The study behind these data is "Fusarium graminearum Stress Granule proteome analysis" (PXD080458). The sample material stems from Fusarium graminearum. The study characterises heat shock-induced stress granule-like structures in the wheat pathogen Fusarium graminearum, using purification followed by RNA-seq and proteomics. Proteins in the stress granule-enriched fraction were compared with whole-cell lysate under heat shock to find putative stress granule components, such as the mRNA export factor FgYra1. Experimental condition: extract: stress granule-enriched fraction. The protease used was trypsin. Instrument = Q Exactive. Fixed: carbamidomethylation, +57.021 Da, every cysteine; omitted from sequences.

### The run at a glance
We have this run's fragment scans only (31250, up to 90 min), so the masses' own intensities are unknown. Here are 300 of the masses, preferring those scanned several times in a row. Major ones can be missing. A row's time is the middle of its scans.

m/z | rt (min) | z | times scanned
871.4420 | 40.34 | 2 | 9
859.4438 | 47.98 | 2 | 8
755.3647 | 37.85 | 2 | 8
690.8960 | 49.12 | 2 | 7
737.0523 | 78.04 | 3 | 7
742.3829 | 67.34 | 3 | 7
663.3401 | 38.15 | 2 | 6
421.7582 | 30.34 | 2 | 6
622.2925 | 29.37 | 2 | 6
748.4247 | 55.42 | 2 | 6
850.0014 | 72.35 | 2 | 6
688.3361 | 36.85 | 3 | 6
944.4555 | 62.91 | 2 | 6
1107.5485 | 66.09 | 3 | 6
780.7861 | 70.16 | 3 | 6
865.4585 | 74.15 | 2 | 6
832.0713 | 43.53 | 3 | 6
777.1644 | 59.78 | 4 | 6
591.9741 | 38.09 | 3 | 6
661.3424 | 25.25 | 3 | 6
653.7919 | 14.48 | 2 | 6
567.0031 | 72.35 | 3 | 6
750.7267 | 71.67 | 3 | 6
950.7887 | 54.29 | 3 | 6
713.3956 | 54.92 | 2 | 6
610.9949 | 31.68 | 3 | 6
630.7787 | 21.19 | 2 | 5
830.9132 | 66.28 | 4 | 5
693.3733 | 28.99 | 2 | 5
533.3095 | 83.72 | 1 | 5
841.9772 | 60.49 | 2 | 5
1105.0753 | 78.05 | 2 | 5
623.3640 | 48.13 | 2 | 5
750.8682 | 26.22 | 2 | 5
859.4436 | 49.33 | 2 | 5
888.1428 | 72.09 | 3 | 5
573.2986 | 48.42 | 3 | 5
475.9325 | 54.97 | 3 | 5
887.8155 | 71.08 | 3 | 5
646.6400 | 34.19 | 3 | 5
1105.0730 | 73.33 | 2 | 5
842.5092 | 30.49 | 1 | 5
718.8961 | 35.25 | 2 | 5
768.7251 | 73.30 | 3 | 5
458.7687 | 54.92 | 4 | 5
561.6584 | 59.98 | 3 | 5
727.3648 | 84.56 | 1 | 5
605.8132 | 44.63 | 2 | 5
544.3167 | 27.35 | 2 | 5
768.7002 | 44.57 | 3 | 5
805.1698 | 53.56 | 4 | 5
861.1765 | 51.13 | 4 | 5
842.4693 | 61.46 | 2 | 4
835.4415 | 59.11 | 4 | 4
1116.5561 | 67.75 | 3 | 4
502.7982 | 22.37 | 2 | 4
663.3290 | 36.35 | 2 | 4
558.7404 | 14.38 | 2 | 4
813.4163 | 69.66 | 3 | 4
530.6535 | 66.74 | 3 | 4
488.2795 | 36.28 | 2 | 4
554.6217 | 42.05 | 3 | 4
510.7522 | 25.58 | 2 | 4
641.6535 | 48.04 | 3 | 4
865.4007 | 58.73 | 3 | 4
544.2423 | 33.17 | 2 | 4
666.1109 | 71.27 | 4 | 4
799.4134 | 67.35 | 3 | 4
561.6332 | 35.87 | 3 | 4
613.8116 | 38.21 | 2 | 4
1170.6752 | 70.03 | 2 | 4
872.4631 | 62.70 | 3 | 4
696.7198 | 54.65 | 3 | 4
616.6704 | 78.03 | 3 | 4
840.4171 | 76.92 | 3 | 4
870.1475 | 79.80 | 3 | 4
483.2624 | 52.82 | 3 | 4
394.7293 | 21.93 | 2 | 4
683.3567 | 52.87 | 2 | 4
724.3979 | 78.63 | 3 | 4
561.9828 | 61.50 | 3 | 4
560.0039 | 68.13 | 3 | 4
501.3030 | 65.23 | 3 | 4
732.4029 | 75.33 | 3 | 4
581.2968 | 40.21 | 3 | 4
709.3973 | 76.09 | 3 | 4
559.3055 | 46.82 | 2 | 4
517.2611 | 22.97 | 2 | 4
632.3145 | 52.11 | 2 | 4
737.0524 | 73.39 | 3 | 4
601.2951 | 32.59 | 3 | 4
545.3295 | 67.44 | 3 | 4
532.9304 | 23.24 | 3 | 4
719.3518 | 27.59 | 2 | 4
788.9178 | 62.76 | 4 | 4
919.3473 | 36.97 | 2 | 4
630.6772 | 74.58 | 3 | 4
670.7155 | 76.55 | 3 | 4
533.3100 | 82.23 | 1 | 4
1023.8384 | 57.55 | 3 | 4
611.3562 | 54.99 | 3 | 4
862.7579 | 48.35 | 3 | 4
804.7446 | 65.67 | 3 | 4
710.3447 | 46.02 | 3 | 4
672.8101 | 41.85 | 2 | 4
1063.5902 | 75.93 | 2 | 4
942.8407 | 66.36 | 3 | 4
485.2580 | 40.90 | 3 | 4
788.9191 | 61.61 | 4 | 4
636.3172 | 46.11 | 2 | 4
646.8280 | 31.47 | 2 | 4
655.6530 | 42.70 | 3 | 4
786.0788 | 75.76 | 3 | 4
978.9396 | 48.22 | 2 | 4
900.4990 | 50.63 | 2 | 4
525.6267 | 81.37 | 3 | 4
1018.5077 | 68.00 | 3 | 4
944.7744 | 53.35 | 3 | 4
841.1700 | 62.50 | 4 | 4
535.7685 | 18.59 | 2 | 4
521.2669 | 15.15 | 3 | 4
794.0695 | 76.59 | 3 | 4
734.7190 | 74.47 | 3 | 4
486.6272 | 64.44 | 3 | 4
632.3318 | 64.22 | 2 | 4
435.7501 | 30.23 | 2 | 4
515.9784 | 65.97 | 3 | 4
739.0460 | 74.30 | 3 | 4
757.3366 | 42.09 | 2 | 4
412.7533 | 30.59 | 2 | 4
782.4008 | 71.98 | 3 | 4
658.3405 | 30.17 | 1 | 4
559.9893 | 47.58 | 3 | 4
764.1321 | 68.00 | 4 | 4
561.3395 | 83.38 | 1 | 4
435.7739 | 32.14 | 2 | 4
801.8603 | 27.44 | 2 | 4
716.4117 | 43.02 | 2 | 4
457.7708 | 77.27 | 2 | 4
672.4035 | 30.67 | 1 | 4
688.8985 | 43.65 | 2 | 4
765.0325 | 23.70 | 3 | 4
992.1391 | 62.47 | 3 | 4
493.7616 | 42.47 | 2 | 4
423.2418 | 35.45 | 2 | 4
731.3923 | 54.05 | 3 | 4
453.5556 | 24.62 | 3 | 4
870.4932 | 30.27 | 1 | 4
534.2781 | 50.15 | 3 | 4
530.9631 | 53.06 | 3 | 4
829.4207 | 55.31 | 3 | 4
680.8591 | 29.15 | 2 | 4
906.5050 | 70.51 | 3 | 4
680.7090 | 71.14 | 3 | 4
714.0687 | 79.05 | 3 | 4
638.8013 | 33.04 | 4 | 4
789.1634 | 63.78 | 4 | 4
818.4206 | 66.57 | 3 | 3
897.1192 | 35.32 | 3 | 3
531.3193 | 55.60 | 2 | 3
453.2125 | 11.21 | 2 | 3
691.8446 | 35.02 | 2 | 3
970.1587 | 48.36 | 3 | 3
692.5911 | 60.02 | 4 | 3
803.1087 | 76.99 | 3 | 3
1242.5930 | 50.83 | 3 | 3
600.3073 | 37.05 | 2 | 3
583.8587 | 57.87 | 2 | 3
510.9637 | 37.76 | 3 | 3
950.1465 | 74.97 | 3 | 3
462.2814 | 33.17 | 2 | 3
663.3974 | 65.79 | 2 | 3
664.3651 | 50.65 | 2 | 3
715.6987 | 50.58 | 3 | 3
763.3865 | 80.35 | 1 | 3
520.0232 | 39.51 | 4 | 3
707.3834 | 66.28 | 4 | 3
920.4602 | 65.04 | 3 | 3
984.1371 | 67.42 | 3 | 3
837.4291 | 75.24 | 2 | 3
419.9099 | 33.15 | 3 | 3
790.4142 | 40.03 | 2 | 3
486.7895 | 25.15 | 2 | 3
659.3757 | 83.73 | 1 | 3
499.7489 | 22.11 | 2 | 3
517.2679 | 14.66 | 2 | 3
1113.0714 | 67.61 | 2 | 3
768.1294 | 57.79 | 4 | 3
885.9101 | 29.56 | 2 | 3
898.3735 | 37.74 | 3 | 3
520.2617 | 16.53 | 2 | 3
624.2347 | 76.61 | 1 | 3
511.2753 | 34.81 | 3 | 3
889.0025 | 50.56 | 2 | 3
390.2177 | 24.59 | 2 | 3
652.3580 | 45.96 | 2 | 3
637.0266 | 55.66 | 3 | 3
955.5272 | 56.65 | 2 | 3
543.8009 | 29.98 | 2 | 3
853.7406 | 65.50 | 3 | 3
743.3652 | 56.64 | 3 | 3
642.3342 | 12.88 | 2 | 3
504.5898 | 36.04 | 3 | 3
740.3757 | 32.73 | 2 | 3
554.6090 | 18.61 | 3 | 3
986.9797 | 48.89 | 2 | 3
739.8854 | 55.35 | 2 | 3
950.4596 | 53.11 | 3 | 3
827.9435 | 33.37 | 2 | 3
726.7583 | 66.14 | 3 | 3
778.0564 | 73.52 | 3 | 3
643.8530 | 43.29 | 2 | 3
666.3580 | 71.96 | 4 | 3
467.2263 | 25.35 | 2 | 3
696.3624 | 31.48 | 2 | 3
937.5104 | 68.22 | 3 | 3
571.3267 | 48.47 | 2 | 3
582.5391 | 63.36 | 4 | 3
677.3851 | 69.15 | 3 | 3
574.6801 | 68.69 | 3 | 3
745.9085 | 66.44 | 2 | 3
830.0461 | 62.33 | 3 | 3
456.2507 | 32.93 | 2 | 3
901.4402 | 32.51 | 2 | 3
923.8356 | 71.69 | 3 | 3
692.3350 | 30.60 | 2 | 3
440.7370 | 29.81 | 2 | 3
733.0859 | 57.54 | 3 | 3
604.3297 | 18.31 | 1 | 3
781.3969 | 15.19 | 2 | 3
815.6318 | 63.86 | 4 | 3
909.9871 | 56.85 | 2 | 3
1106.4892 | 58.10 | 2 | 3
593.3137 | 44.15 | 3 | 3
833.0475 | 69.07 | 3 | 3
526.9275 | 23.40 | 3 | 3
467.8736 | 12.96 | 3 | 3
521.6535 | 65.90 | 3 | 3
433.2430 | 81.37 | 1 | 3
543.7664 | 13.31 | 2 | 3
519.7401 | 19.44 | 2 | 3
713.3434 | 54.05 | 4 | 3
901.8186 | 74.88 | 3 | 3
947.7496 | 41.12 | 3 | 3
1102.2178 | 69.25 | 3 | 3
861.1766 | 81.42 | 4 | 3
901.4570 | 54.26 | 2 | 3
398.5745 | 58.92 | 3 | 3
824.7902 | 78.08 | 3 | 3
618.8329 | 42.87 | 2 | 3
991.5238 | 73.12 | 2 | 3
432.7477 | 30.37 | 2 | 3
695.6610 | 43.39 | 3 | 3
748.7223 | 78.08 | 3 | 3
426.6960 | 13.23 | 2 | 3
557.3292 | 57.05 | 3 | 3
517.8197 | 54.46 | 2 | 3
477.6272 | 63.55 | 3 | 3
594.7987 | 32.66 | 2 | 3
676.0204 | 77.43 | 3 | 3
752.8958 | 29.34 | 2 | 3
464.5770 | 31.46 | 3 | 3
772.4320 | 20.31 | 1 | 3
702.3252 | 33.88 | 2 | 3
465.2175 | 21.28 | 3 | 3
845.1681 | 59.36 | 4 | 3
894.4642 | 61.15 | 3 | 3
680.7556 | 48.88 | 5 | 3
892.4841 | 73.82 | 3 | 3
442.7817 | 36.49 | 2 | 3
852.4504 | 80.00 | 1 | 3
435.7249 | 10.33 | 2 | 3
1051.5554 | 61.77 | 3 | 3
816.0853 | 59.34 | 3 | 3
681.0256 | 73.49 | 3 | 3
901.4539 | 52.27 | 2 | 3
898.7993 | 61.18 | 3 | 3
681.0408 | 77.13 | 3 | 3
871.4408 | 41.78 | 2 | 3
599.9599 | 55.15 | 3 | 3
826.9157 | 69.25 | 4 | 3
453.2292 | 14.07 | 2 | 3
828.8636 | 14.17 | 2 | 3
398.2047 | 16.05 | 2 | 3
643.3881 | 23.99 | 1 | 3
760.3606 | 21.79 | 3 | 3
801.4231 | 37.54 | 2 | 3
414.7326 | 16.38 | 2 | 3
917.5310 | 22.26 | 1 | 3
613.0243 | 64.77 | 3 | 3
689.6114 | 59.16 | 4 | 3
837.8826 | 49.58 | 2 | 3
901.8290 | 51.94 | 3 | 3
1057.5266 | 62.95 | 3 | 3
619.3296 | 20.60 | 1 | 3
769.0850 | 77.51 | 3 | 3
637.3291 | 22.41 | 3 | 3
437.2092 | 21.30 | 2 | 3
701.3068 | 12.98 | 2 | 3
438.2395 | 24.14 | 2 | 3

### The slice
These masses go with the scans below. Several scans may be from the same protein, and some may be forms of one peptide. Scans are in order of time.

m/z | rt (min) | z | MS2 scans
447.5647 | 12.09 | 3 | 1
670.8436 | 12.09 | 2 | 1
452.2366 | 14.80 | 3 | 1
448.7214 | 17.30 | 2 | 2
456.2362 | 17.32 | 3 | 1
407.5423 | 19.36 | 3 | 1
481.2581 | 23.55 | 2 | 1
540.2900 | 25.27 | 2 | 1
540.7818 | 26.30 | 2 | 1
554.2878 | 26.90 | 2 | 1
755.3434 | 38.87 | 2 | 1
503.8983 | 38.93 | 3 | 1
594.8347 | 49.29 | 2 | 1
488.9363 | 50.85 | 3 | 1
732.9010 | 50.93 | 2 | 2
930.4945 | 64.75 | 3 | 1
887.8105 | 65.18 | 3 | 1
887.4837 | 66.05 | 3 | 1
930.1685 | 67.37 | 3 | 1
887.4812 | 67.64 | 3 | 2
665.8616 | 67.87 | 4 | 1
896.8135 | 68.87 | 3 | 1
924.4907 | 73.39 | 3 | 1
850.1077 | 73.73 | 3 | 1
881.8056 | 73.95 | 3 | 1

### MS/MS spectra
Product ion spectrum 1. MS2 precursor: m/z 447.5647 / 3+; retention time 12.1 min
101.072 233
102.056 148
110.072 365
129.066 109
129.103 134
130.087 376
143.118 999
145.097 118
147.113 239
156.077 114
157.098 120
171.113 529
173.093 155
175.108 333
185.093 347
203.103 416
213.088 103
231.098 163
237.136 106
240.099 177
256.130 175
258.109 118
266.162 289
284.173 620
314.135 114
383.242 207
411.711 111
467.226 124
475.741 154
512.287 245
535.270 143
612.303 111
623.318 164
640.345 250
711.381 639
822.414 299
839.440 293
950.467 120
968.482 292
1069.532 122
Fragment assignments: immonium Q = 101.072, immonium E = 102.056, immonium H = 110.072, y_1-H2O = 129.103, y_1-NH3 = 130.087, a_2 = 143.118, int AT-CO = 145.097, y_1 = 147.113, b_2 = 171.113, int AT = 173.093, int TT-CO = 175.108, int TT-H2O = 185.093, int TT = 203.103, int TE-H2O = 213.088, int TE = 231.098, int VH = 237.136, int EQ-H2O = 240.099, int EQ = 258.109, y_2-H2O = 266.162, y_2 = 284.173, y_3 = 383.242, y_7-NH3^2 = 411.711, y_8-H2O^2 = 475.741, y_4 = 512.287, y_9^2 = 535.270, b_6-H2O = 612.303, y_5-NH3 = 623.318, y_5 = 640.345, y_6 = 711.381, y_7-NH3 = 822.414, y_7 = 839.440, y_8-H2O = 950.467, y_8 = 968.482, y_9 = 1069.532
Possible peptides:
1. VATTEQAQEVHK (firm, 99%)

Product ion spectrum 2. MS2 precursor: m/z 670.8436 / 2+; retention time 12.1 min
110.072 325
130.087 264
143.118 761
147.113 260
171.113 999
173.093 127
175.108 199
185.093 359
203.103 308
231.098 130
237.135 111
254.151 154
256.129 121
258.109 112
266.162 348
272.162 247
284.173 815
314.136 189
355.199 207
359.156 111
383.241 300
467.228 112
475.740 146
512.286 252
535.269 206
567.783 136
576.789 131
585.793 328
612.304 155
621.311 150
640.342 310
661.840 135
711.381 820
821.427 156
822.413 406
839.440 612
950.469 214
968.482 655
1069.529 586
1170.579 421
Same neutral mass as scan 1, at another charge and at about the same time. The peaks in common include that scan's y_3, y_4, y_5, y_6, y_7, y_8, y_9 and y_9^2.
Fragment assignments: immonium H = 110.072, y_1-NH3 = 130.087, a_2 = 143.118, y_1 = 147.113, b_2 = 171.113, int AT = 173.093, int TT-CO = 175.108, int TT-H2O = 185.093, int TT = 203.103, int TE = 231.098, int VH = 237.135, b_3-H2O = 254.151, int EQ = 258.109, y_2-H2O = 266.162, b_3 = 272.162, y_2 = 284.173, b_4-H2O = 355.199, int TEQ = 359.156, y_3 = 383.241, y_8-H2O^2 = 475.740, y_4 = 512.286, y_9^2 = 535.269, y_10-H2O^2 = 576.789, y_10^2 = 585.793, b_6-H2O = 612.304, y_11^2 = 621.311, y_5 = 640.342, parent-H2O^2 = 661.840, y_6 = 711.381, y_7-H2O = 821.427, y_7-NH3 = 822.413, y_7 = 839.440, y_8-H2O = 950.469, y_8 = 968.482, y_9 = 1069.529, y_10 = 1170.579
Possible peptides:
1. VATTEQAQEVHK (firm, 99%)

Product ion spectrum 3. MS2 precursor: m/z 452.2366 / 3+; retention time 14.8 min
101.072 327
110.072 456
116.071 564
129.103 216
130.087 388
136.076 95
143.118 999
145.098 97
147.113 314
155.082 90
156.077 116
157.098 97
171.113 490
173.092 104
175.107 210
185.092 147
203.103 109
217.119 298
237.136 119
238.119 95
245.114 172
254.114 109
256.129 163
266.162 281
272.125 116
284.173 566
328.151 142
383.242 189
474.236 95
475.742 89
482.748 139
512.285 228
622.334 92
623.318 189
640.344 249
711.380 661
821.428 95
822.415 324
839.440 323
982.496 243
Compared with scan 2, this peptide measures about 14.02 Da heavier. Shared peaks include that scan's b_2, y_1, y_2, y_3, y_4, y_5, y_6 and y_7. Moved by the same mass: that scan's y_8 to 982.496.
Fragment assignments: immonium Q = 101.072, immonium H = 110.072, y_1-H2O = 129.103, y_1-NH3 = 130.087, a_2 = 143.118, int AT-CO = 145.098, y_1 = 147.113, int AT-H2O = 155.082, b_2 = 171.113, int AT = 173.092, int TT-CO = 175.107, int TT-H2O = 185.092, int TT = 203.103, int TE(me)-CO = 217.119, int VH = 237.136, int TE(me) = 245.114, int E(me)Q-H2O = 254.114, y_2-H2O = 266.162, int E(me)Q = 272.125, y_2 = 284.173, y_3 = 383.242, y_8-H2O^2 = 482.748, y_4 = 512.285, y_5-H2O = 622.334, y_5-NH3 = 623.318, y_5 = 640.344, y_6 = 711.380, y_7-H2O = 821.428, y_7-NH3 = 822.415, y_7 = 839.440, y_8 = 982.496
Possible peptides:
1. VATTE(me)QAQEVHK (good, 90%)

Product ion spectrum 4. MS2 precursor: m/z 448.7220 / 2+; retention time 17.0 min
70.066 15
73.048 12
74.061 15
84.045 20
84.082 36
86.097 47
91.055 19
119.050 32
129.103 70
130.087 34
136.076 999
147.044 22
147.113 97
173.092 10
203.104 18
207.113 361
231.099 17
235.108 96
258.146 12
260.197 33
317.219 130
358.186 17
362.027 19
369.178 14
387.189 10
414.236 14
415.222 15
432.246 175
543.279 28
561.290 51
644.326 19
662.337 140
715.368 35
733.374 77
Fragment assignments: immonium T = 74.061, immonium E-H2O = 84.045, immonium K-NH3 = 84.082, immonium L/I = 86.097, y_1-H2O = 129.103, y_1-NH3 = 130.087, immonium Y = 136.076, y_1 = 147.113, int AT = 173.092, int TE-CO = 203.104, a_2 = 207.113, int TE = 231.099, b_2 = 235.108, y_2 = 260.197, y_3 = 317.219, y_7-H2O^2 = 358.186, y_4-H2O = 414.236, y_4-NH3 = 415.222, y_4 = 432.246, y_5-H2O = 543.279, y_5 = 561.290, y_6-H2O = 644.326, y_6 = 662.337, y_7-H2O = 715.368, y_7 = 733.374
Possible peptides:
1. YATEN(deam)GLK (firm, 99%)

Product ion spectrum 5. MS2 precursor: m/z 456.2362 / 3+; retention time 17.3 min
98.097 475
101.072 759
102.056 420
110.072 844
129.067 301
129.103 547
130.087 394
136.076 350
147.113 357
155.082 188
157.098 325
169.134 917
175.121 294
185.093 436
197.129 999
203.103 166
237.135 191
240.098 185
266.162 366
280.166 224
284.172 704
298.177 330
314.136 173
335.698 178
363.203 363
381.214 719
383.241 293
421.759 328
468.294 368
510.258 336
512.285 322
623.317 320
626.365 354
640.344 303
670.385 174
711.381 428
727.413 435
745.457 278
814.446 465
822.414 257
Against scan 2, the neutral mass is about 26.01 Da heavier. The peaks in common include that scan's y_1, y_2, y_3, y_4, y_5 and y_6. Moved by the same mass: scan 2's b_2 to 197.129, b_3 to 298.177.
Fragment assignments: a_1 = 98.097, immonium Q = 101.072, immonium E = 102.056, immonium H = 110.072, y_1-H2O = 129.103, y_1-NH3 = 130.087, y_1 = 147.113, a_2 = 169.134, int TT-H2O = 185.093, b_2 = 197.129, int TT = 203.103, int VH = 237.135, y_2-H2O = 266.162, b_3-H2O = 280.166, y_2 = 284.172, b_3 = 298.177, b_4-H2O = 381.214, y_3 = 383.241, b_5-H2O = 510.258, y_4 = 512.285, y_5-NH3 = 623.317, y_5 = 640.344, y_6 = 711.381, y_7-NH3 = 822.414
Possible peptides:
1. (+26)-VATTEQAQEVHK (good, 90%)

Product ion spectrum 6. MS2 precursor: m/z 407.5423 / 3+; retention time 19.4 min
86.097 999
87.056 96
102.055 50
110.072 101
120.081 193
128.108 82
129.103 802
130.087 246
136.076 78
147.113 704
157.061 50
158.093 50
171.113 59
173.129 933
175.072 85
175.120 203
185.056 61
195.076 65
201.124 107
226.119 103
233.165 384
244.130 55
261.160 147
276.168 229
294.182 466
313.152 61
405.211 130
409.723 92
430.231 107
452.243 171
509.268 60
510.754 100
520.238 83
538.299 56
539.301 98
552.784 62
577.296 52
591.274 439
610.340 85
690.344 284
Fragment assignments: immonium L/I = 86.097, immonium E = 102.055, y_1-NH3 = 158.093, int VA = 171.113, a_2 = 173.129, y_1 = 175.120, b_2 = 201.124, int DK = 244.130, y_2 = 276.168, y_3 = 405.211, y_7^2 = 409.723, int SDKV = 430.231, y_9^2 = 510.754, y_4 = 520.238, y_5 = 591.274, y_6 = 690.344
Possible peptides:
1. SISDKVADETR (firm, 99%)

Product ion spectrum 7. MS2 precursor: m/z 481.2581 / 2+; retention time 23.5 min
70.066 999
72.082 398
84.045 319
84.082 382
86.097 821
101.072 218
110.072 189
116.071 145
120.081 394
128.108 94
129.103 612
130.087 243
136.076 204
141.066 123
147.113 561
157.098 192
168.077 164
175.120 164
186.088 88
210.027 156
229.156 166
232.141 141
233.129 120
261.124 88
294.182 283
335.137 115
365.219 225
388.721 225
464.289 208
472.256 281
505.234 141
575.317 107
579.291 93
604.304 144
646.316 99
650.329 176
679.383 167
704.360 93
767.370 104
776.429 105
Fragment assignments: immonium P = 70.066, immonium V = 72.082, immonium Q-NH3 = 84.045, immonium K-NH3 = 84.082, a_1 = 101.072, immonium F = 120.081, y_1-H2O = 129.103, y_1-NH3 = 130.087, y_1 = 147.113, b_2-H2O = 168.077, b_2 = 186.088, y_2 = 294.182, y_3 = 365.219, y_7^2 = 388.721, y_4 = 464.289, parent-H2O^2 = 472.256, y_5-NH3 = 575.317, b_6-H2O = 579.291, b_7-H2O = 650.329, y_6 = 679.383, y_7 = 776.429
Possible peptides:
1. QGPSQVAFK (firm, 99%)

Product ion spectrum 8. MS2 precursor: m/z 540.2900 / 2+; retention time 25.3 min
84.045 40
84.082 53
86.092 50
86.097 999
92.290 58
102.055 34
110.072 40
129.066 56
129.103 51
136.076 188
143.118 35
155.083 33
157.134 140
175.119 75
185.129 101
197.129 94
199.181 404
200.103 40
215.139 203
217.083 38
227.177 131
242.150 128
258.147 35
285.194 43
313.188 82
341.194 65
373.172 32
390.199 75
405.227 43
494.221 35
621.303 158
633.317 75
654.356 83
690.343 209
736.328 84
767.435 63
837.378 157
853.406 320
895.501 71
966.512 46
Fragment assignments: immonium E-H2O = 84.045, immonium K-NH3 = 84.082, immonium L/I = 86.097, immonium E = 102.055, y_1-H2O = 129.103, immonium Y = 136.076, a_2 = 199.181, b_2 = 227.177, y_2-H2O = 258.147, y_3-NH3 = 373.172, y_3 = 390.199, y_6 = 633.317, y_7 = 690.343, y_8 = 853.406
Possible peptides:
1. ILYGGSVNEK (good, 90%)

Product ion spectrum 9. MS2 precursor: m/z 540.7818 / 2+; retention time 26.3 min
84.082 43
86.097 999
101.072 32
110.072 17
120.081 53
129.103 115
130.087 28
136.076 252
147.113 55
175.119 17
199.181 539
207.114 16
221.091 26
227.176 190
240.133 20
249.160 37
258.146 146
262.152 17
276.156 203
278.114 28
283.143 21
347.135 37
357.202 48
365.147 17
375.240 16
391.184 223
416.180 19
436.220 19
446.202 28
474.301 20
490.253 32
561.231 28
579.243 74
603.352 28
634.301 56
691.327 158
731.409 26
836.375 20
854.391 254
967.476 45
Relative to scan 8, this peptide measures about 0.98 Da heavier. Shared peaks include scan 8's b_2. Moved by the same mass: that scan's y_3 to 391.184, y_6 to 634.301, y_7 to 691.327, y_8 to 854.391.
Fragment assignments: immonium K-NH3 = 84.082, immonium L/I = 86.097, y_1-H2O = 129.103, y_1-NH3 = 130.087, immonium Y = 136.076, y_1 = 147.113, a_2 = 199.181, int YG = 221.091, b_2 = 227.176, y_2-H2O = 258.146, y_2 = 276.156, int YGG = 278.114, int YGGS = 365.147, y_3 = 391.184, y_4 = 490.253, y_6 = 634.301, y_7 = 691.327, y_8-H2O = 836.375, y_8 = 854.391, y_9 = 967.476
Possible peptides:
1. ILYGGSVN(deam)EK (firm, 99%)

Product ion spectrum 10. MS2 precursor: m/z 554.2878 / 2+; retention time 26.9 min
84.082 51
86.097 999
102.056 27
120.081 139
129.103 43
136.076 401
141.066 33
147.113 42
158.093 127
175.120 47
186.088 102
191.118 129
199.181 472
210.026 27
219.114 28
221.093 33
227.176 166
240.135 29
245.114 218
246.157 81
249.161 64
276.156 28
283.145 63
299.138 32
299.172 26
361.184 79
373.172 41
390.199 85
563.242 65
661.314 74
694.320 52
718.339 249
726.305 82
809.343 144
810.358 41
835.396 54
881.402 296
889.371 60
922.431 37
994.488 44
Against scan 8, this peptide measures about 28.00 Da heavier. Shared peaks include scan 8's b_2 and y_3. Shifted by that mass: that scan's y_6 to 661.314, y_7 to 718.339, y_8 to 881.402.
Fragment assignments: immonium K-NH3 = 84.082, immonium L/I = 86.097, immonium E = 102.056, y_1-H2O = 129.103, immonium Y = 136.076, y_1 = 147.113, a_2 = 199.181, int YG = 221.093, b_2 = 227.176, y_2 = 276.156, y_3-NH3 = 373.172, y_3 = 390.199, y_6 = 661.314, y_7 = 718.339, y_8 = 881.402, y_9 = 994.488
Possible peptides:
1. ILYGGS(fo)VNEK (good, 85%)

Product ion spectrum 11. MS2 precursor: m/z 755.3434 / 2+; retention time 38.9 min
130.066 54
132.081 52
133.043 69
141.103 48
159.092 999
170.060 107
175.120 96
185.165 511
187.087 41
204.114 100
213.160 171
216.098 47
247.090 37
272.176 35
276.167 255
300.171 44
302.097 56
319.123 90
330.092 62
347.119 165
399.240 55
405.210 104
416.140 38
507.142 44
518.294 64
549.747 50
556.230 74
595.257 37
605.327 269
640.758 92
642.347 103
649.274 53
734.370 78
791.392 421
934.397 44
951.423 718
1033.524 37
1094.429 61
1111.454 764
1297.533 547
Fragment assignments: immonium C(cam) = 133.043, immonium W = 159.092, y_1 = 175.120, a_2 = 185.165, b_2 = 213.160, int IW-CO = 272.176, y_2 = 276.167, int IW = 300.171, int WC-CO = 319.123, int WC = 347.119, b_3 = 399.240, y_3 = 405.210, y_4 = 518.294, y_9^2 = 556.230, y_5 = 605.327, y_10-NH3^2 = 640.758, y_10^2 = 649.274, y_6 = 734.370, y_7 = 791.392, y_8-NH3 = 934.397, y_8 = 951.423, y_9-NH3 = 1094.429, y_9 = 1111.454, y_10 = 1297.533
Possible peptides:
1. VIWCCGESLETR (firm, 99%)

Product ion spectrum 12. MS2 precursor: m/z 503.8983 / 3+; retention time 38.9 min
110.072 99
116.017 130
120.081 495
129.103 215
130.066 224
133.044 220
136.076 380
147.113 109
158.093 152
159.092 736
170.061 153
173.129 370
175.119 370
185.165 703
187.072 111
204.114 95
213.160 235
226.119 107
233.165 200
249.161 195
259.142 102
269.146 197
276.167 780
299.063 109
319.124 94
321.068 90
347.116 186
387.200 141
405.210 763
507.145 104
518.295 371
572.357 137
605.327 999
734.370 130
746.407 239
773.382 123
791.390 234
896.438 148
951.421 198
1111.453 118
Same neutral mass as scan 11, in a different charge state and at about the same time. Recurring here: scan 11's y_2, y_3, y_4, y_5, y_6, y_7, y_8 and y_9.
Fragment assignments: immonium C(cam) = 133.044, y_1-NH3 = 158.093, immonium W = 159.092, y_1 = 175.119, a_2 = 185.165, int GE = 187.072, b_2 = 213.160, y_2-NH3 = 259.142, y_2 = 276.167, int WC-CO = 319.124, int CC = 321.068, int WC = 347.116, y_3-H2O = 387.200, y_3 = 405.210, y_4 = 518.295, y_5 = 605.327, y_6 = 734.370, y_7-H2O = 773.382, y_7 = 791.390, y_8 = 951.421, y_9 = 1111.453
Possible peptides:
1. VIWCCGESLETR (firm, 99%)

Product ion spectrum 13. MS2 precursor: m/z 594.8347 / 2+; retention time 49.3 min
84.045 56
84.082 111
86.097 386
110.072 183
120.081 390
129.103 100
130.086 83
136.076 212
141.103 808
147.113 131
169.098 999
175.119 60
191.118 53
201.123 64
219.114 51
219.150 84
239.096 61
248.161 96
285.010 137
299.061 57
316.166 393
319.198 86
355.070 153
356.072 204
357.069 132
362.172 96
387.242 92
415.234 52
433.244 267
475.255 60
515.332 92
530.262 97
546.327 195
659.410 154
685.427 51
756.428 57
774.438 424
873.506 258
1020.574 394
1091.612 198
Fragment assignments: immonium K-NH3 = 84.082, immonium L/I = 86.097, immonium F = 120.081, y_1-H2O = 129.103, y_1-NH3 = 130.086, a_2 = 141.103, y_1 = 147.113, b_2 = 169.098, int AF-CO = 191.118, int AF = 219.114, y_2 = 248.161, b_3 = 316.166, y_3 = 319.198, int FVD = 362.172, a_4 = 387.242, b_4 = 415.234, y_4 = 433.244, int FVDI = 475.255, b_5 = 530.262, y_5 = 546.327, y_6 = 659.410, b_7 = 756.428, y_7 = 774.438, y_8 = 873.506, y_9 = 1020.574, y_10 = 1091.612
Possible peptides:
1. PAFVDIINATK (firm, 99%)

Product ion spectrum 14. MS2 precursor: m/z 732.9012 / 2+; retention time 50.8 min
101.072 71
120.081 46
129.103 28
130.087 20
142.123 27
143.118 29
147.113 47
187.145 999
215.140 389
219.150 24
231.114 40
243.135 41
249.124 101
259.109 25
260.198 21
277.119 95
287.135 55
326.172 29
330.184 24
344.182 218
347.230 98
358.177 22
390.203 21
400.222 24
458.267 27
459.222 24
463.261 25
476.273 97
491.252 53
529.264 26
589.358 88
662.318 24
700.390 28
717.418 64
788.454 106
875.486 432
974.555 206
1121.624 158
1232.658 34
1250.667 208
Fragment assignments: immonium Q = 101.072, immonium F = 120.081, y_1-H2O = 129.103, y_1-NH3 = 130.087, y_1 = 147.113, a_2 = 187.145, b_2 = 215.140, int IE = 243.135, int EF-CO = 249.124, int EF-H2O = 259.109, y_2 = 260.198, int EF = 277.119, int SAQ = 287.135, b_3-H2O = 326.172, b_3 = 344.182, y_3 = 347.230, int IEF = 390.203, int SAQI = 400.222, y_4-H2O = 458.267, y_4 = 476.273, b_4 = 491.252, y_5 = 589.358, y_6-NH3 = 700.390, y_6 = 717.418, y_7 = 788.454, y_8 = 875.486, y_9 = 974.555, y_10 = 1121.624, y_11-H2O = 1232.658, y_11 = 1250.667
Possible peptides:
1. TIEFVSAQIESLK (firm, 99%)

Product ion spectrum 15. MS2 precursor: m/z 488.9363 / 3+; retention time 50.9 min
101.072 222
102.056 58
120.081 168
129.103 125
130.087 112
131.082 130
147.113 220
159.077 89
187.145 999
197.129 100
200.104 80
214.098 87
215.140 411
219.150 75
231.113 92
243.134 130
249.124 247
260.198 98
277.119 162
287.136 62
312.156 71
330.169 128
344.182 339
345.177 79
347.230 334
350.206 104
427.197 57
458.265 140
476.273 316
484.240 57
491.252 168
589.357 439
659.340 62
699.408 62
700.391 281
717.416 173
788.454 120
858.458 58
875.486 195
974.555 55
Same neutral mass as scan 14, at another charge and at about the same time. The peaks in common include scan 14's y_2, y_3, y_4, y_5, y_6, y_7, y_8 and y_9.
Fragment assignments: immonium Q = 101.072, immonium E = 102.056, immonium F = 120.081, y_1-H2O = 129.103, y_1-NH3 = 130.087, int SA-CO = 131.082, y_1 = 147.113, int SA = 159.077, a_2 = 187.145, b_2-H2O = 197.129, int AQ = 200.104, b_2 = 215.140, int IE = 243.134, int EF-CO = 249.124, y_2 = 260.198, int EF = 277.119, int SAQ = 287.136, int IES-H2O = 312.156, int IES = 330.169, b_3 = 344.182, y_3 = 347.230, y_6-H2O^2 = 350.206, y_4-H2O = 458.265, y_4 = 476.273, b_4 = 491.252, y_5 = 589.357, b_6-H2O = 659.340, y_6-H2O = 699.408, y_6-NH3 = 700.391, y_6 = 717.416, y_7 = 788.454, y_8-NH3 = 858.458, y_8 = 875.486, y_9 = 974.555
Possible peptides:
1. TIEFVSAQIESLK (firm, 99%)

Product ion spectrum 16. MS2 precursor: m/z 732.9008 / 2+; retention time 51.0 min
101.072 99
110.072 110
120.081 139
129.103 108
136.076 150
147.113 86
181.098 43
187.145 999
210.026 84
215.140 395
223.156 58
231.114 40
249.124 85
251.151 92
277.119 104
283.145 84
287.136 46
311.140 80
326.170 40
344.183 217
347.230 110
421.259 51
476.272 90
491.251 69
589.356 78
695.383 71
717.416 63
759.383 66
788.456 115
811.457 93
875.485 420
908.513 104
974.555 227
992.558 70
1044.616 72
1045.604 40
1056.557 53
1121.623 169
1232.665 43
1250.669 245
The same neutral mass as scan 15, in a different charge state and at about the same time. The peaks in common include scan 15's y_1, y_3, y_4, y_5, y_6, y_7, y_8 and y_9.
Fragment assignments: immonium Q = 101.072, immonium F = 120.081, y_1-H2O = 129.103, y_1 = 147.113, a_2 = 187.145, b_2 = 215.140, int EF-CO = 249.124, int EF = 277.119, int SAQ = 287.136, b_3-H2O = 326.170, b_3 = 344.183, y_3 = 347.230, y_4 = 476.272, b_4 = 491.251, y_5 = 589.356, y_6 = 717.416, y_7 = 788.456, y_8 = 875.485, y_9 = 974.555, y_10 = 1121.623, y_11-H2O = 1232.665, y_11 = 1250.669
Possible peptides:
1. TIEFVSAQIESLK (firm, 99%)

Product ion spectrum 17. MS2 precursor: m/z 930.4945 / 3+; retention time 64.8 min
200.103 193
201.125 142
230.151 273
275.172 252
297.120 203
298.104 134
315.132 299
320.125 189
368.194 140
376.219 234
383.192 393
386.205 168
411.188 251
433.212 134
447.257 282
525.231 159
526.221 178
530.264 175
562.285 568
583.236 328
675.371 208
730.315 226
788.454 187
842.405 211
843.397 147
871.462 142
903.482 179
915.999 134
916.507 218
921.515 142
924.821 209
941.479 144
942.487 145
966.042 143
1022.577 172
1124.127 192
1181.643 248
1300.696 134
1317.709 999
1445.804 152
Fragment assignments: b_2 = 200.103, int SL = 201.125, int TK = 230.151, y_2 = 275.172, b_3-H2O = 297.120, b_3-NH3 = 298.104, b_3 = 315.132, int DGF = 320.125, y_3 = 376.219, b_4-NH3 = 411.188, int IDGF = 433.212, y_4 = 447.257, b_5-H2O = 525.231, b_5-NH3 = 526.221, int PAFVD = 530.264, y_5 = 562.285, b_6-NH3 = 583.236, y_6 = 675.371, y_7 = 788.454, b_8-H2O = 842.405, b_8-NH3 = 843.397, y_8 = 903.482, y_18^2 = 915.999, y_18^2+i = 916.507, parent-NH3^3 = 924.821, b_9-H2O = 941.479, b_9-H2O+i = 942.487, y_22^2 = 1124.127, y_23^2 = 1181.643, y_12 = 1317.709, y_13 = 1445.804
Possible peptides:
1. QADIDGFLVGGASLKPAFVDIIN(deam)ATKQ (firm, 99%)

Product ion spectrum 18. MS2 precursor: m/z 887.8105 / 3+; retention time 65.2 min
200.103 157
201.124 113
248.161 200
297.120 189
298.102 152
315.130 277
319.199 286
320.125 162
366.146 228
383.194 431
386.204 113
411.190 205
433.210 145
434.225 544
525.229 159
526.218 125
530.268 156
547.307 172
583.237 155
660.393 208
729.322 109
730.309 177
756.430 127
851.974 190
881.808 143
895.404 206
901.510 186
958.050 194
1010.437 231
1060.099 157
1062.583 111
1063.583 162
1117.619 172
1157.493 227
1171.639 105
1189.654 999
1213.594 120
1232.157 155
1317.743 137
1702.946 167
Relative to scan 17, the neutral mass is about 128.05 Da lighter. Recurring here: that scan's b_2 and b_3. Shifted by that mass: scan 17's y_3 to 248.161 (y_2 here), y_4 to 319.199 (y_3 here), y_5 to 434.225 (y_4 here), y_6 to 547.307 (y_5 here), y_7 to 660.393 (y_6 here).
Fragment assignments: b_2 = 200.103, int SL = 201.124, y_2 = 248.161, b_3-H2O = 297.120, b_3-NH3 = 298.102, b_3 = 315.130, y_3 = 319.199, int DGF = 320.125, b_4-NH3 = 411.190, int IDGF = 433.210, y_4 = 434.225, b_5-H2O = 525.229, b_5-NH3 = 526.218, y_5 = 547.307, b_6-NH3 = 583.237, y_6 = 660.393, b_7-H2O = 729.322, b_7-NH3 = 730.309, y_17^2 = 851.974, parent-H2O^3 = 881.808, y_18^2 = 901.510, y_19^2 = 958.050, y_21^2 = 1060.099, y_22^2 = 1117.619, y_11-H2O = 1171.639, y_11 = 1189.654, b_13-H2O = 1213.594, y_12 = 1317.743, y_17 = 1702.946
Possible peptides:
1. QADIDGFLVGGASLKPAFVDIIN(deam)ATK (firm, 99%)

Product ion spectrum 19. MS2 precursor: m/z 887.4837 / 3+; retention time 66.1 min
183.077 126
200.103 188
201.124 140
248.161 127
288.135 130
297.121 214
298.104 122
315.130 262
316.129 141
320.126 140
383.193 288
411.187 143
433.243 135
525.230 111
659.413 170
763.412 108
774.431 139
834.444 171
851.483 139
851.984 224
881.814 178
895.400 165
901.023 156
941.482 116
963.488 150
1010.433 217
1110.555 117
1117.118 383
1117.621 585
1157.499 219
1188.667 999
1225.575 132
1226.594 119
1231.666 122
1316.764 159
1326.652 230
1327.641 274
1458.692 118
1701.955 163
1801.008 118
Compared with scan 18, the neutral mass is about 0.98 Da lighter. The peaks in common include that scan's b_2, b_3 and y_2. Shifted by that mass: scan 18's y_4 to 433.243, y_6 to 659.413, y_11 to 1188.667, y_12 to 1316.764, y_17 to 1701.955.
Fragment assignments: b_2-NH3 = 183.077, b_2 = 200.103, int SL = 201.124, y_2 = 248.161, b_3-H2O = 297.121, b_3-NH3 = 298.104, b_3 = 315.130, int DGF = 320.126, b_4-NH3 = 411.187, y_4 = 433.243, b_5-H2O = 525.230, y_6 = 659.413, y_7 = 774.431, y_17^2 = 851.483, y_17^2+i = 851.984, parent-NH3^3 = 881.814, y_18^2 = 901.023, b_9-H2O = 941.482, y_22^2 = 1117.118, y_22^2+i = 1117.621, y_11 = 1188.667, y_12 = 1316.764, b_14-NH3 = 1327.641, y_17 = 1701.955, y_18 = 1801.008
Possible peptides:
1. QADIDGFLVGGASLKPAFVDIINATK (good, 90%)

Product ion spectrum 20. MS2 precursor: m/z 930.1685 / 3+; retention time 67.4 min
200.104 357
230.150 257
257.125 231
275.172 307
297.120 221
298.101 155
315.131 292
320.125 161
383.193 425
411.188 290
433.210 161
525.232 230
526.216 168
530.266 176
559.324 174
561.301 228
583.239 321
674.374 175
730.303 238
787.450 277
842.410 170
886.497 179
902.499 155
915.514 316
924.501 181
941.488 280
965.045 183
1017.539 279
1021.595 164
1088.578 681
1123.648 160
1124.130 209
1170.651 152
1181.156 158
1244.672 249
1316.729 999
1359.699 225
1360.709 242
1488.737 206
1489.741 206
Against scan 17, this peptide measures about 0.98 Da lighter. Recurring here: that scan's b_2, b_3 and y_2. Moved by the same mass, divided by the ion's charge: that scan's y_5 to 561.301, y_8 to 902.499, y_12 to 1316.729, y_18^2 to 915.514, y_22^2 to 1123.648.
Fragment assignments: b_2 = 200.104, int TK = 230.150, y_2 = 275.172, b_3-H2O = 297.120, b_3-NH3 = 298.101, b_3 = 315.131, int DGF = 320.125, b_4-NH3 = 411.188, int IDGF = 433.210, b_5-H2O = 525.232, b_5-NH3 = 526.216, int PAFVD = 530.266, y_5 = 561.301, b_6-NH3 = 583.239, b_7-NH3 = 730.303, b_8-H2O = 842.410, y_8 = 902.499, y_18^2 = 915.514, parent-NH3^3 = 924.501, b_9-H2O = 941.488, y_19^2 = 965.045, y_20^2 = 1021.595, y_22^2 = 1123.648, y_23^2 = 1181.156, y_12 = 1316.729
Possible peptides:
1. QADIDGFLVGGASLKPAFVDIINATKQ (good, 90%)

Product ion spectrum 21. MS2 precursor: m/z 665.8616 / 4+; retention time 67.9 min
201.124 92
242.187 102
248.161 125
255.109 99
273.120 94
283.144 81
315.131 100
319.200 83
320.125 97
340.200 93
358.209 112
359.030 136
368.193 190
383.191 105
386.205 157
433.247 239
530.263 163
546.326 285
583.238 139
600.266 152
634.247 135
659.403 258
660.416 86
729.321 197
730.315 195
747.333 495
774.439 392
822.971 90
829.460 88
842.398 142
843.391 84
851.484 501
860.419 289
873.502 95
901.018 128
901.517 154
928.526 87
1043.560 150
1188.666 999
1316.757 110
Same neutral mass as scan 19, at another charge, but 2 min later. Recurring here: scan 19's b_3, y_2, y_7, y_11, y_12, y_17^2 and y_18^2.
Fragment assignments: int SL = 201.124, int LK = 242.187, y_2 = 248.161, int GGAS = 273.120, b_3 = 315.131, y_3 = 319.200, int DGF = 320.125, int PAFVD = 530.263, y_5 = 546.326, b_6-NH3 = 583.238, b_6 = 600.266, b_7-H2O = 729.321, b_7 = 747.333, y_7 = 774.439, y_16^2 = 822.971, b_8-NH3 = 843.391, y_17^2 = 851.484, b_8 = 860.419, y_8 = 873.502, y_18^2 = 901.018, y_18^2+i = 901.517, y_11 = 1188.666, y_12 = 1316.757
Possible peptides:
1. QADIDGFLVGGASLKPAFVDIINATK (firm, 99%)

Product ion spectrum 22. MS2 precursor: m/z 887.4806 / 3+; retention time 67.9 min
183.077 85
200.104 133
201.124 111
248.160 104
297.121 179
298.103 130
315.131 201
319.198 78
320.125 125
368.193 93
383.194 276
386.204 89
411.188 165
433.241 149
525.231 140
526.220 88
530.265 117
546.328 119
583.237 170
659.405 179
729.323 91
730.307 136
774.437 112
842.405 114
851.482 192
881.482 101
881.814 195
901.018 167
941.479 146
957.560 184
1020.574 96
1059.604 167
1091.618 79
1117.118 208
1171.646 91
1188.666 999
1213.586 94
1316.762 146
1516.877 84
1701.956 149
The same neutral mass as scan 21, at another charge and at about the same time. Recurring here: scan 21's y_2, y_3, y_5, y_7, y_11, y_12, y_17^2 and y_18^2.
Fragment assignments: b_2-NH3 = 183.077, b_2 = 200.104, int SL = 201.124, y_2 = 248.160, b_3-H2O = 297.121, b_3-NH3 = 298.103, b_3 = 315.131, y_3 = 319.198, int DGF = 320.125, b_4-NH3 = 411.188, y_4 = 433.241, b_5-H2O = 525.231, b_5-NH3 = 526.220, int PAFVD = 530.265, y_5 = 546.328, b_6-NH3 = 583.237, y_6 = 659.405, b_7-H2O = 729.323, b_7-NH3 = 730.307, y_7 = 774.437, b_8-H2O = 842.405, y_17^2 = 851.482, parent-H2O^3 = 881.482, parent-NH3^3 = 881.814, y_18^2 = 901.018, b_9-H2O = 941.479, y_19^2 = 957.560, y_9 = 1020.574, y_21^2 = 1059.604, y_10 = 1091.618, y_22^2 = 1117.118, y_11 = 1188.666, b_13-H2O = 1213.586, y_12 = 1316.762, y_14 = 1516.877, y_17 = 1701.956
Possible peptides:
1. QADIDGFLVGGASLKPAFVDIINATK (firm, 99%)

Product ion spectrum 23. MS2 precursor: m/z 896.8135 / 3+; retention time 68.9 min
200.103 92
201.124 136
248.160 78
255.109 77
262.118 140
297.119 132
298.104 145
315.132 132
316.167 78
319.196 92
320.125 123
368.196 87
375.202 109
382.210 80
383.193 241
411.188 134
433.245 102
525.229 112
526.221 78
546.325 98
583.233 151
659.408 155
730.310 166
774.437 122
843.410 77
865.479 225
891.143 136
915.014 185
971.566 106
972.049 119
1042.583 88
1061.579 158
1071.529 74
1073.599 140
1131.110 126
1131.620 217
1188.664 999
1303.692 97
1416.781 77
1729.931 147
Against scan 19, the neutral mass is about 27.99 Da heavier. Shared peaks include scan 19's b_2, b_3, y_2, y_4, y_6, y_7 and y_11. Moved by the same mass, divided by the ion's charge: scan 19's y_17 to 1729.931, y_17^2 to 865.479, y_18^2 to 915.014, y_22^2 to 1131.110.
Fragment assignments: b_2 = 200.103, y_2 = 248.160, b_3-H2O = 297.119, b_3-NH3 = 298.104, b_3 = 315.132, int PAF = 316.167, y_3 = 319.196, int DGF = 320.125, b_4-NH3 = 411.188, y_4 = 433.245, b_5-H2O = 525.229, b_5-NH3 = 526.221, y_5 = 546.325, b_6-NH3 = 583.233, y_6 = 659.408, b_7-NH3 = 730.310, y_7 = 774.437, y_17^2 = 865.479, parent-NH3^3 = 891.143, y_18^2 = 915.014, y_19^2 = 971.566, y_21^2 = 1073.599, y_22^2 = 1131.110, y_22^2+i = 1131.620, y_11 = 1188.664, y_17 = 1729.931
Possible peptides:
1. QADIDGFLVGGAS(fo)LKPAFVDIINATK (good, 85%)

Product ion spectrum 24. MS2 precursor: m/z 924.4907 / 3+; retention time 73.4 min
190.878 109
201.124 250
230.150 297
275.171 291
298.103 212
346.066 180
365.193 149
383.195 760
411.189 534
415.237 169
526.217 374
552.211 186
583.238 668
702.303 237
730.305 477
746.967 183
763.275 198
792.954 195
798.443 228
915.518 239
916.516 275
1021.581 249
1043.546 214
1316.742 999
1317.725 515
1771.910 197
Against scan 20, this peptide measures about 17.03 Da lighter. The peaks in common include scan 20's y_2, y_12, y_18^2 and y_20^2. Moved by the same mass: that scan's b_3 to 298.103.
Fragment assignments: int SL = 201.124, int TK = 230.150, y_2 = 275.171, b_3 = 298.103, a_4 = 383.195, b_4 = 411.189, int PAFV = 415.237, b_5 = 526.217, b_6 = 583.238, b_7 = 730.305, y_18^2 = 915.518, y_20^2 = 1021.581, y_12 = 1316.742
Possible peptides:
1. (pyro)-QADIDGFLVGGASLKPAFVDIINATKQ (good, 90%)

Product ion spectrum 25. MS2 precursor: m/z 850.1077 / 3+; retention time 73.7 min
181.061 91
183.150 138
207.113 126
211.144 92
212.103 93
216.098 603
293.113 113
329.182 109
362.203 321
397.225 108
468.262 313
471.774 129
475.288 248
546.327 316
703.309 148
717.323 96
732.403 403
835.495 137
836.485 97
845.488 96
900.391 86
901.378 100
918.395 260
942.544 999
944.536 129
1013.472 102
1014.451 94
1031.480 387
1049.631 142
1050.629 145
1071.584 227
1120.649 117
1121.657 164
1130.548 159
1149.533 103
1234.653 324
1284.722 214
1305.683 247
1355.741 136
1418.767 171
Fragment assignments: int PI-CO = 183.150, int PI = 211.144, b_2 = 216.098, int YE = 293.113, b_3 = 329.182, y_4 = 362.203, int PIW = 397.225, int PIWA = 468.262, y_9^2 = 471.774, y_5 = 475.288, y_6 = 546.327, b_6 = 717.323, y_7 = 732.403, y_8 = 845.488, b_8-H2O = 900.391, b_8 = 918.395, y_9 = 942.544, b_9-H2O = 1013.472, b_9-NH3 = 1014.451, b_9 = 1031.480, y_10 = 1071.584, b_10 = 1130.548, y_11 = 1234.653, y_12 = 1305.683, y_13 = 1418.767
Possible peptides:
1. SQISDWSNIVIAYEPIWAIGTGK (firm, 99%)

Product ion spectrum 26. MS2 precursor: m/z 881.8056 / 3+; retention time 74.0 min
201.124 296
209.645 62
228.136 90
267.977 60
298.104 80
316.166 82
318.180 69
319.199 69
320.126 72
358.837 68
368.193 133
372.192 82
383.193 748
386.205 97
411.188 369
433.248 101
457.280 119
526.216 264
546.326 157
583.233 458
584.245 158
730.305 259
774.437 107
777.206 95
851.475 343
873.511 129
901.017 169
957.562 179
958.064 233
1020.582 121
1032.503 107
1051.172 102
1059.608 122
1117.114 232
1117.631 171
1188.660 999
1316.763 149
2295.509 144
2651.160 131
Relative to scan 21, the neutral mass is about 17.02 Da lighter. Recurring here: that scan's y_3, y_5, y_7, y_8, y_11, y_12, y_17^2 and y_18^2. Shifted by that mass: scan 21's b_3 to 298.104, b_6 to 583.233, b_7 to 730.305.
Fragment assignments: int SL = 201.124, int IN = 228.136, b_3 = 298.104, int PAF = 316.166, int GFL = 318.180, y_3 = 319.199, int DGF = 320.126, a_4 = 383.193, b_4 = 411.188, y_4 = 433.248, b_5 = 526.216, y_5 = 546.326, b_6 = 583.233, b_7 = 730.305, y_7 = 774.437, y_17^2 = 851.475, y_8 = 873.511, y_18^2 = 901.017, y_19^2 = 957.562, y_19^2+i = 958.064, y_9 = 1020.582, y_21^2 = 1059.608, y_22^2 = 1117.114, y_11 = 1188.660, y_12 = 1316.763
Possible peptides:
1. (pyro)-QADIDGFLVGGASLKPAFVDIINATK (firm, 99%)

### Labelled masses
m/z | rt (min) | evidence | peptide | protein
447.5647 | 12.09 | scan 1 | VATTEQAQEVHK | Triosephosphate isomerase (A0A2H3G528)
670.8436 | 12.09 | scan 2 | VATTEQAQEVHK | Triosephosphate isomerase (A0A2H3G528)
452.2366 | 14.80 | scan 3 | VATTE(me)QAQEVHK | Triosephosphate isomerase (A0A2H3G528)
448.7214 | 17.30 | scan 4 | YATEN(deam)GLK | Triosephosphate isomerase (A0A2H3G528)
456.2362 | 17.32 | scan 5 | (+26)-VATTEQAQEVHK | Triosephosphate isomerase (A0A2H3G528)
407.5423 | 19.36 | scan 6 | SISDKVADETR | Triosephosphate isomerase (A0A2H3G528)
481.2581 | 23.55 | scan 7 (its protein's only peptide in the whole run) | QGPSQVAFK | HTH La-type RNA-binding domain-containing protein (A0A2H3GCL1) (rests on one peptide)
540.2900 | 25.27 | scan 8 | ILYGGSVNEK | Triosephosphate isomerase (A0A2H3G528)
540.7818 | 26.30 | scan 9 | ILYGGSVN(deam)EK | Triosephosphate isomerase (A0A2H3G528)
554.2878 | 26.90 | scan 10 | ILYGGS(fo)VNEK | Triosephosphate isomerase (A0A2H3G528)
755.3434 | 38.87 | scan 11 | VIWCCGESLETR | Triosephosphate isomerase (A0A2H3G528)
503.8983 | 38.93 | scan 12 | VIWCCGESLETR | Triosephosphate isomerase (A0A2H3G528)
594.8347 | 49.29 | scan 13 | PAFVDIINATK | Triosephosphate isomerase (A0A2H3G528)
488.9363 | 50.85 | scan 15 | TIEFVSAQIESLK | Triosephosphate isomerase (A0A2H3G528)
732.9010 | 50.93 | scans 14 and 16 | TIEFVSAQIESLK | Triosephosphate isomerase (A0A2H3G528)
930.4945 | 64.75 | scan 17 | QADIDGFLVGGASLKPAFVDIIN(deam)ATKQ | Triosephosphate isomerase (A0A2H3G528)
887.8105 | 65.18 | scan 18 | QADIDGFLVGGASLKPAFVDIIN(deam)ATK | Triosephosphate isomerase (A0A2H3G528)
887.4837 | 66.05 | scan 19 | QADIDGFLVGGASLKPAFVDIINATK | Triosephosphate isomerase (A0A2H3G528)
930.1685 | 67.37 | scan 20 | QADIDGFLVGGASLKPAFVDIINATKQ | Triosephosphate isomerase (A0A2H3G528)
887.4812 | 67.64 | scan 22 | QADIDGFLVGGASLKPAFVDIINATK | Triosephosphate isomerase (A0A2H3G528)
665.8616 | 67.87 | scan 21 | QADIDGFLVGGASLKPAFVDIINATK | Triosephosphate isomerase (A0A2H3G528)
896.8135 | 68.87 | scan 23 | QADIDGFLVGGAS(fo)LKPAFVDIINATK | Triosephosphate isomerase (A0A2H3G528)
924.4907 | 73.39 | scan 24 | (pyro)-QADIDGFLVGGASLKPAFVDIINATKQ | Triosephosphate isomerase (A0A2H3G528)
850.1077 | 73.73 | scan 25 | SQISDWSNIVIAYEPIWAIGTGK | Triosephosphate isomerase (A0A2H3G528)
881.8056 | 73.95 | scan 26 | (pyro)-QADIDGFLVGGASLKPAFVDIINATK | Triosephosphate isomerase (A0A2H3G528)

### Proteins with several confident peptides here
- Scans 1, 2, 3, 4, 5, 6, 8, 9, 10, 11, 12, 13, 14, 15, 16, 17, 18, 19, 20, 21, 22, 23, 24, 25 and 26: 10 peptides of Triosephosphate isomerase (FUG_LOCUS103904, A0A2H3G528, Gibberella zeae). These scans cover residues 114-133, 138-185, 193-213 and 221-247 of its 247 residues.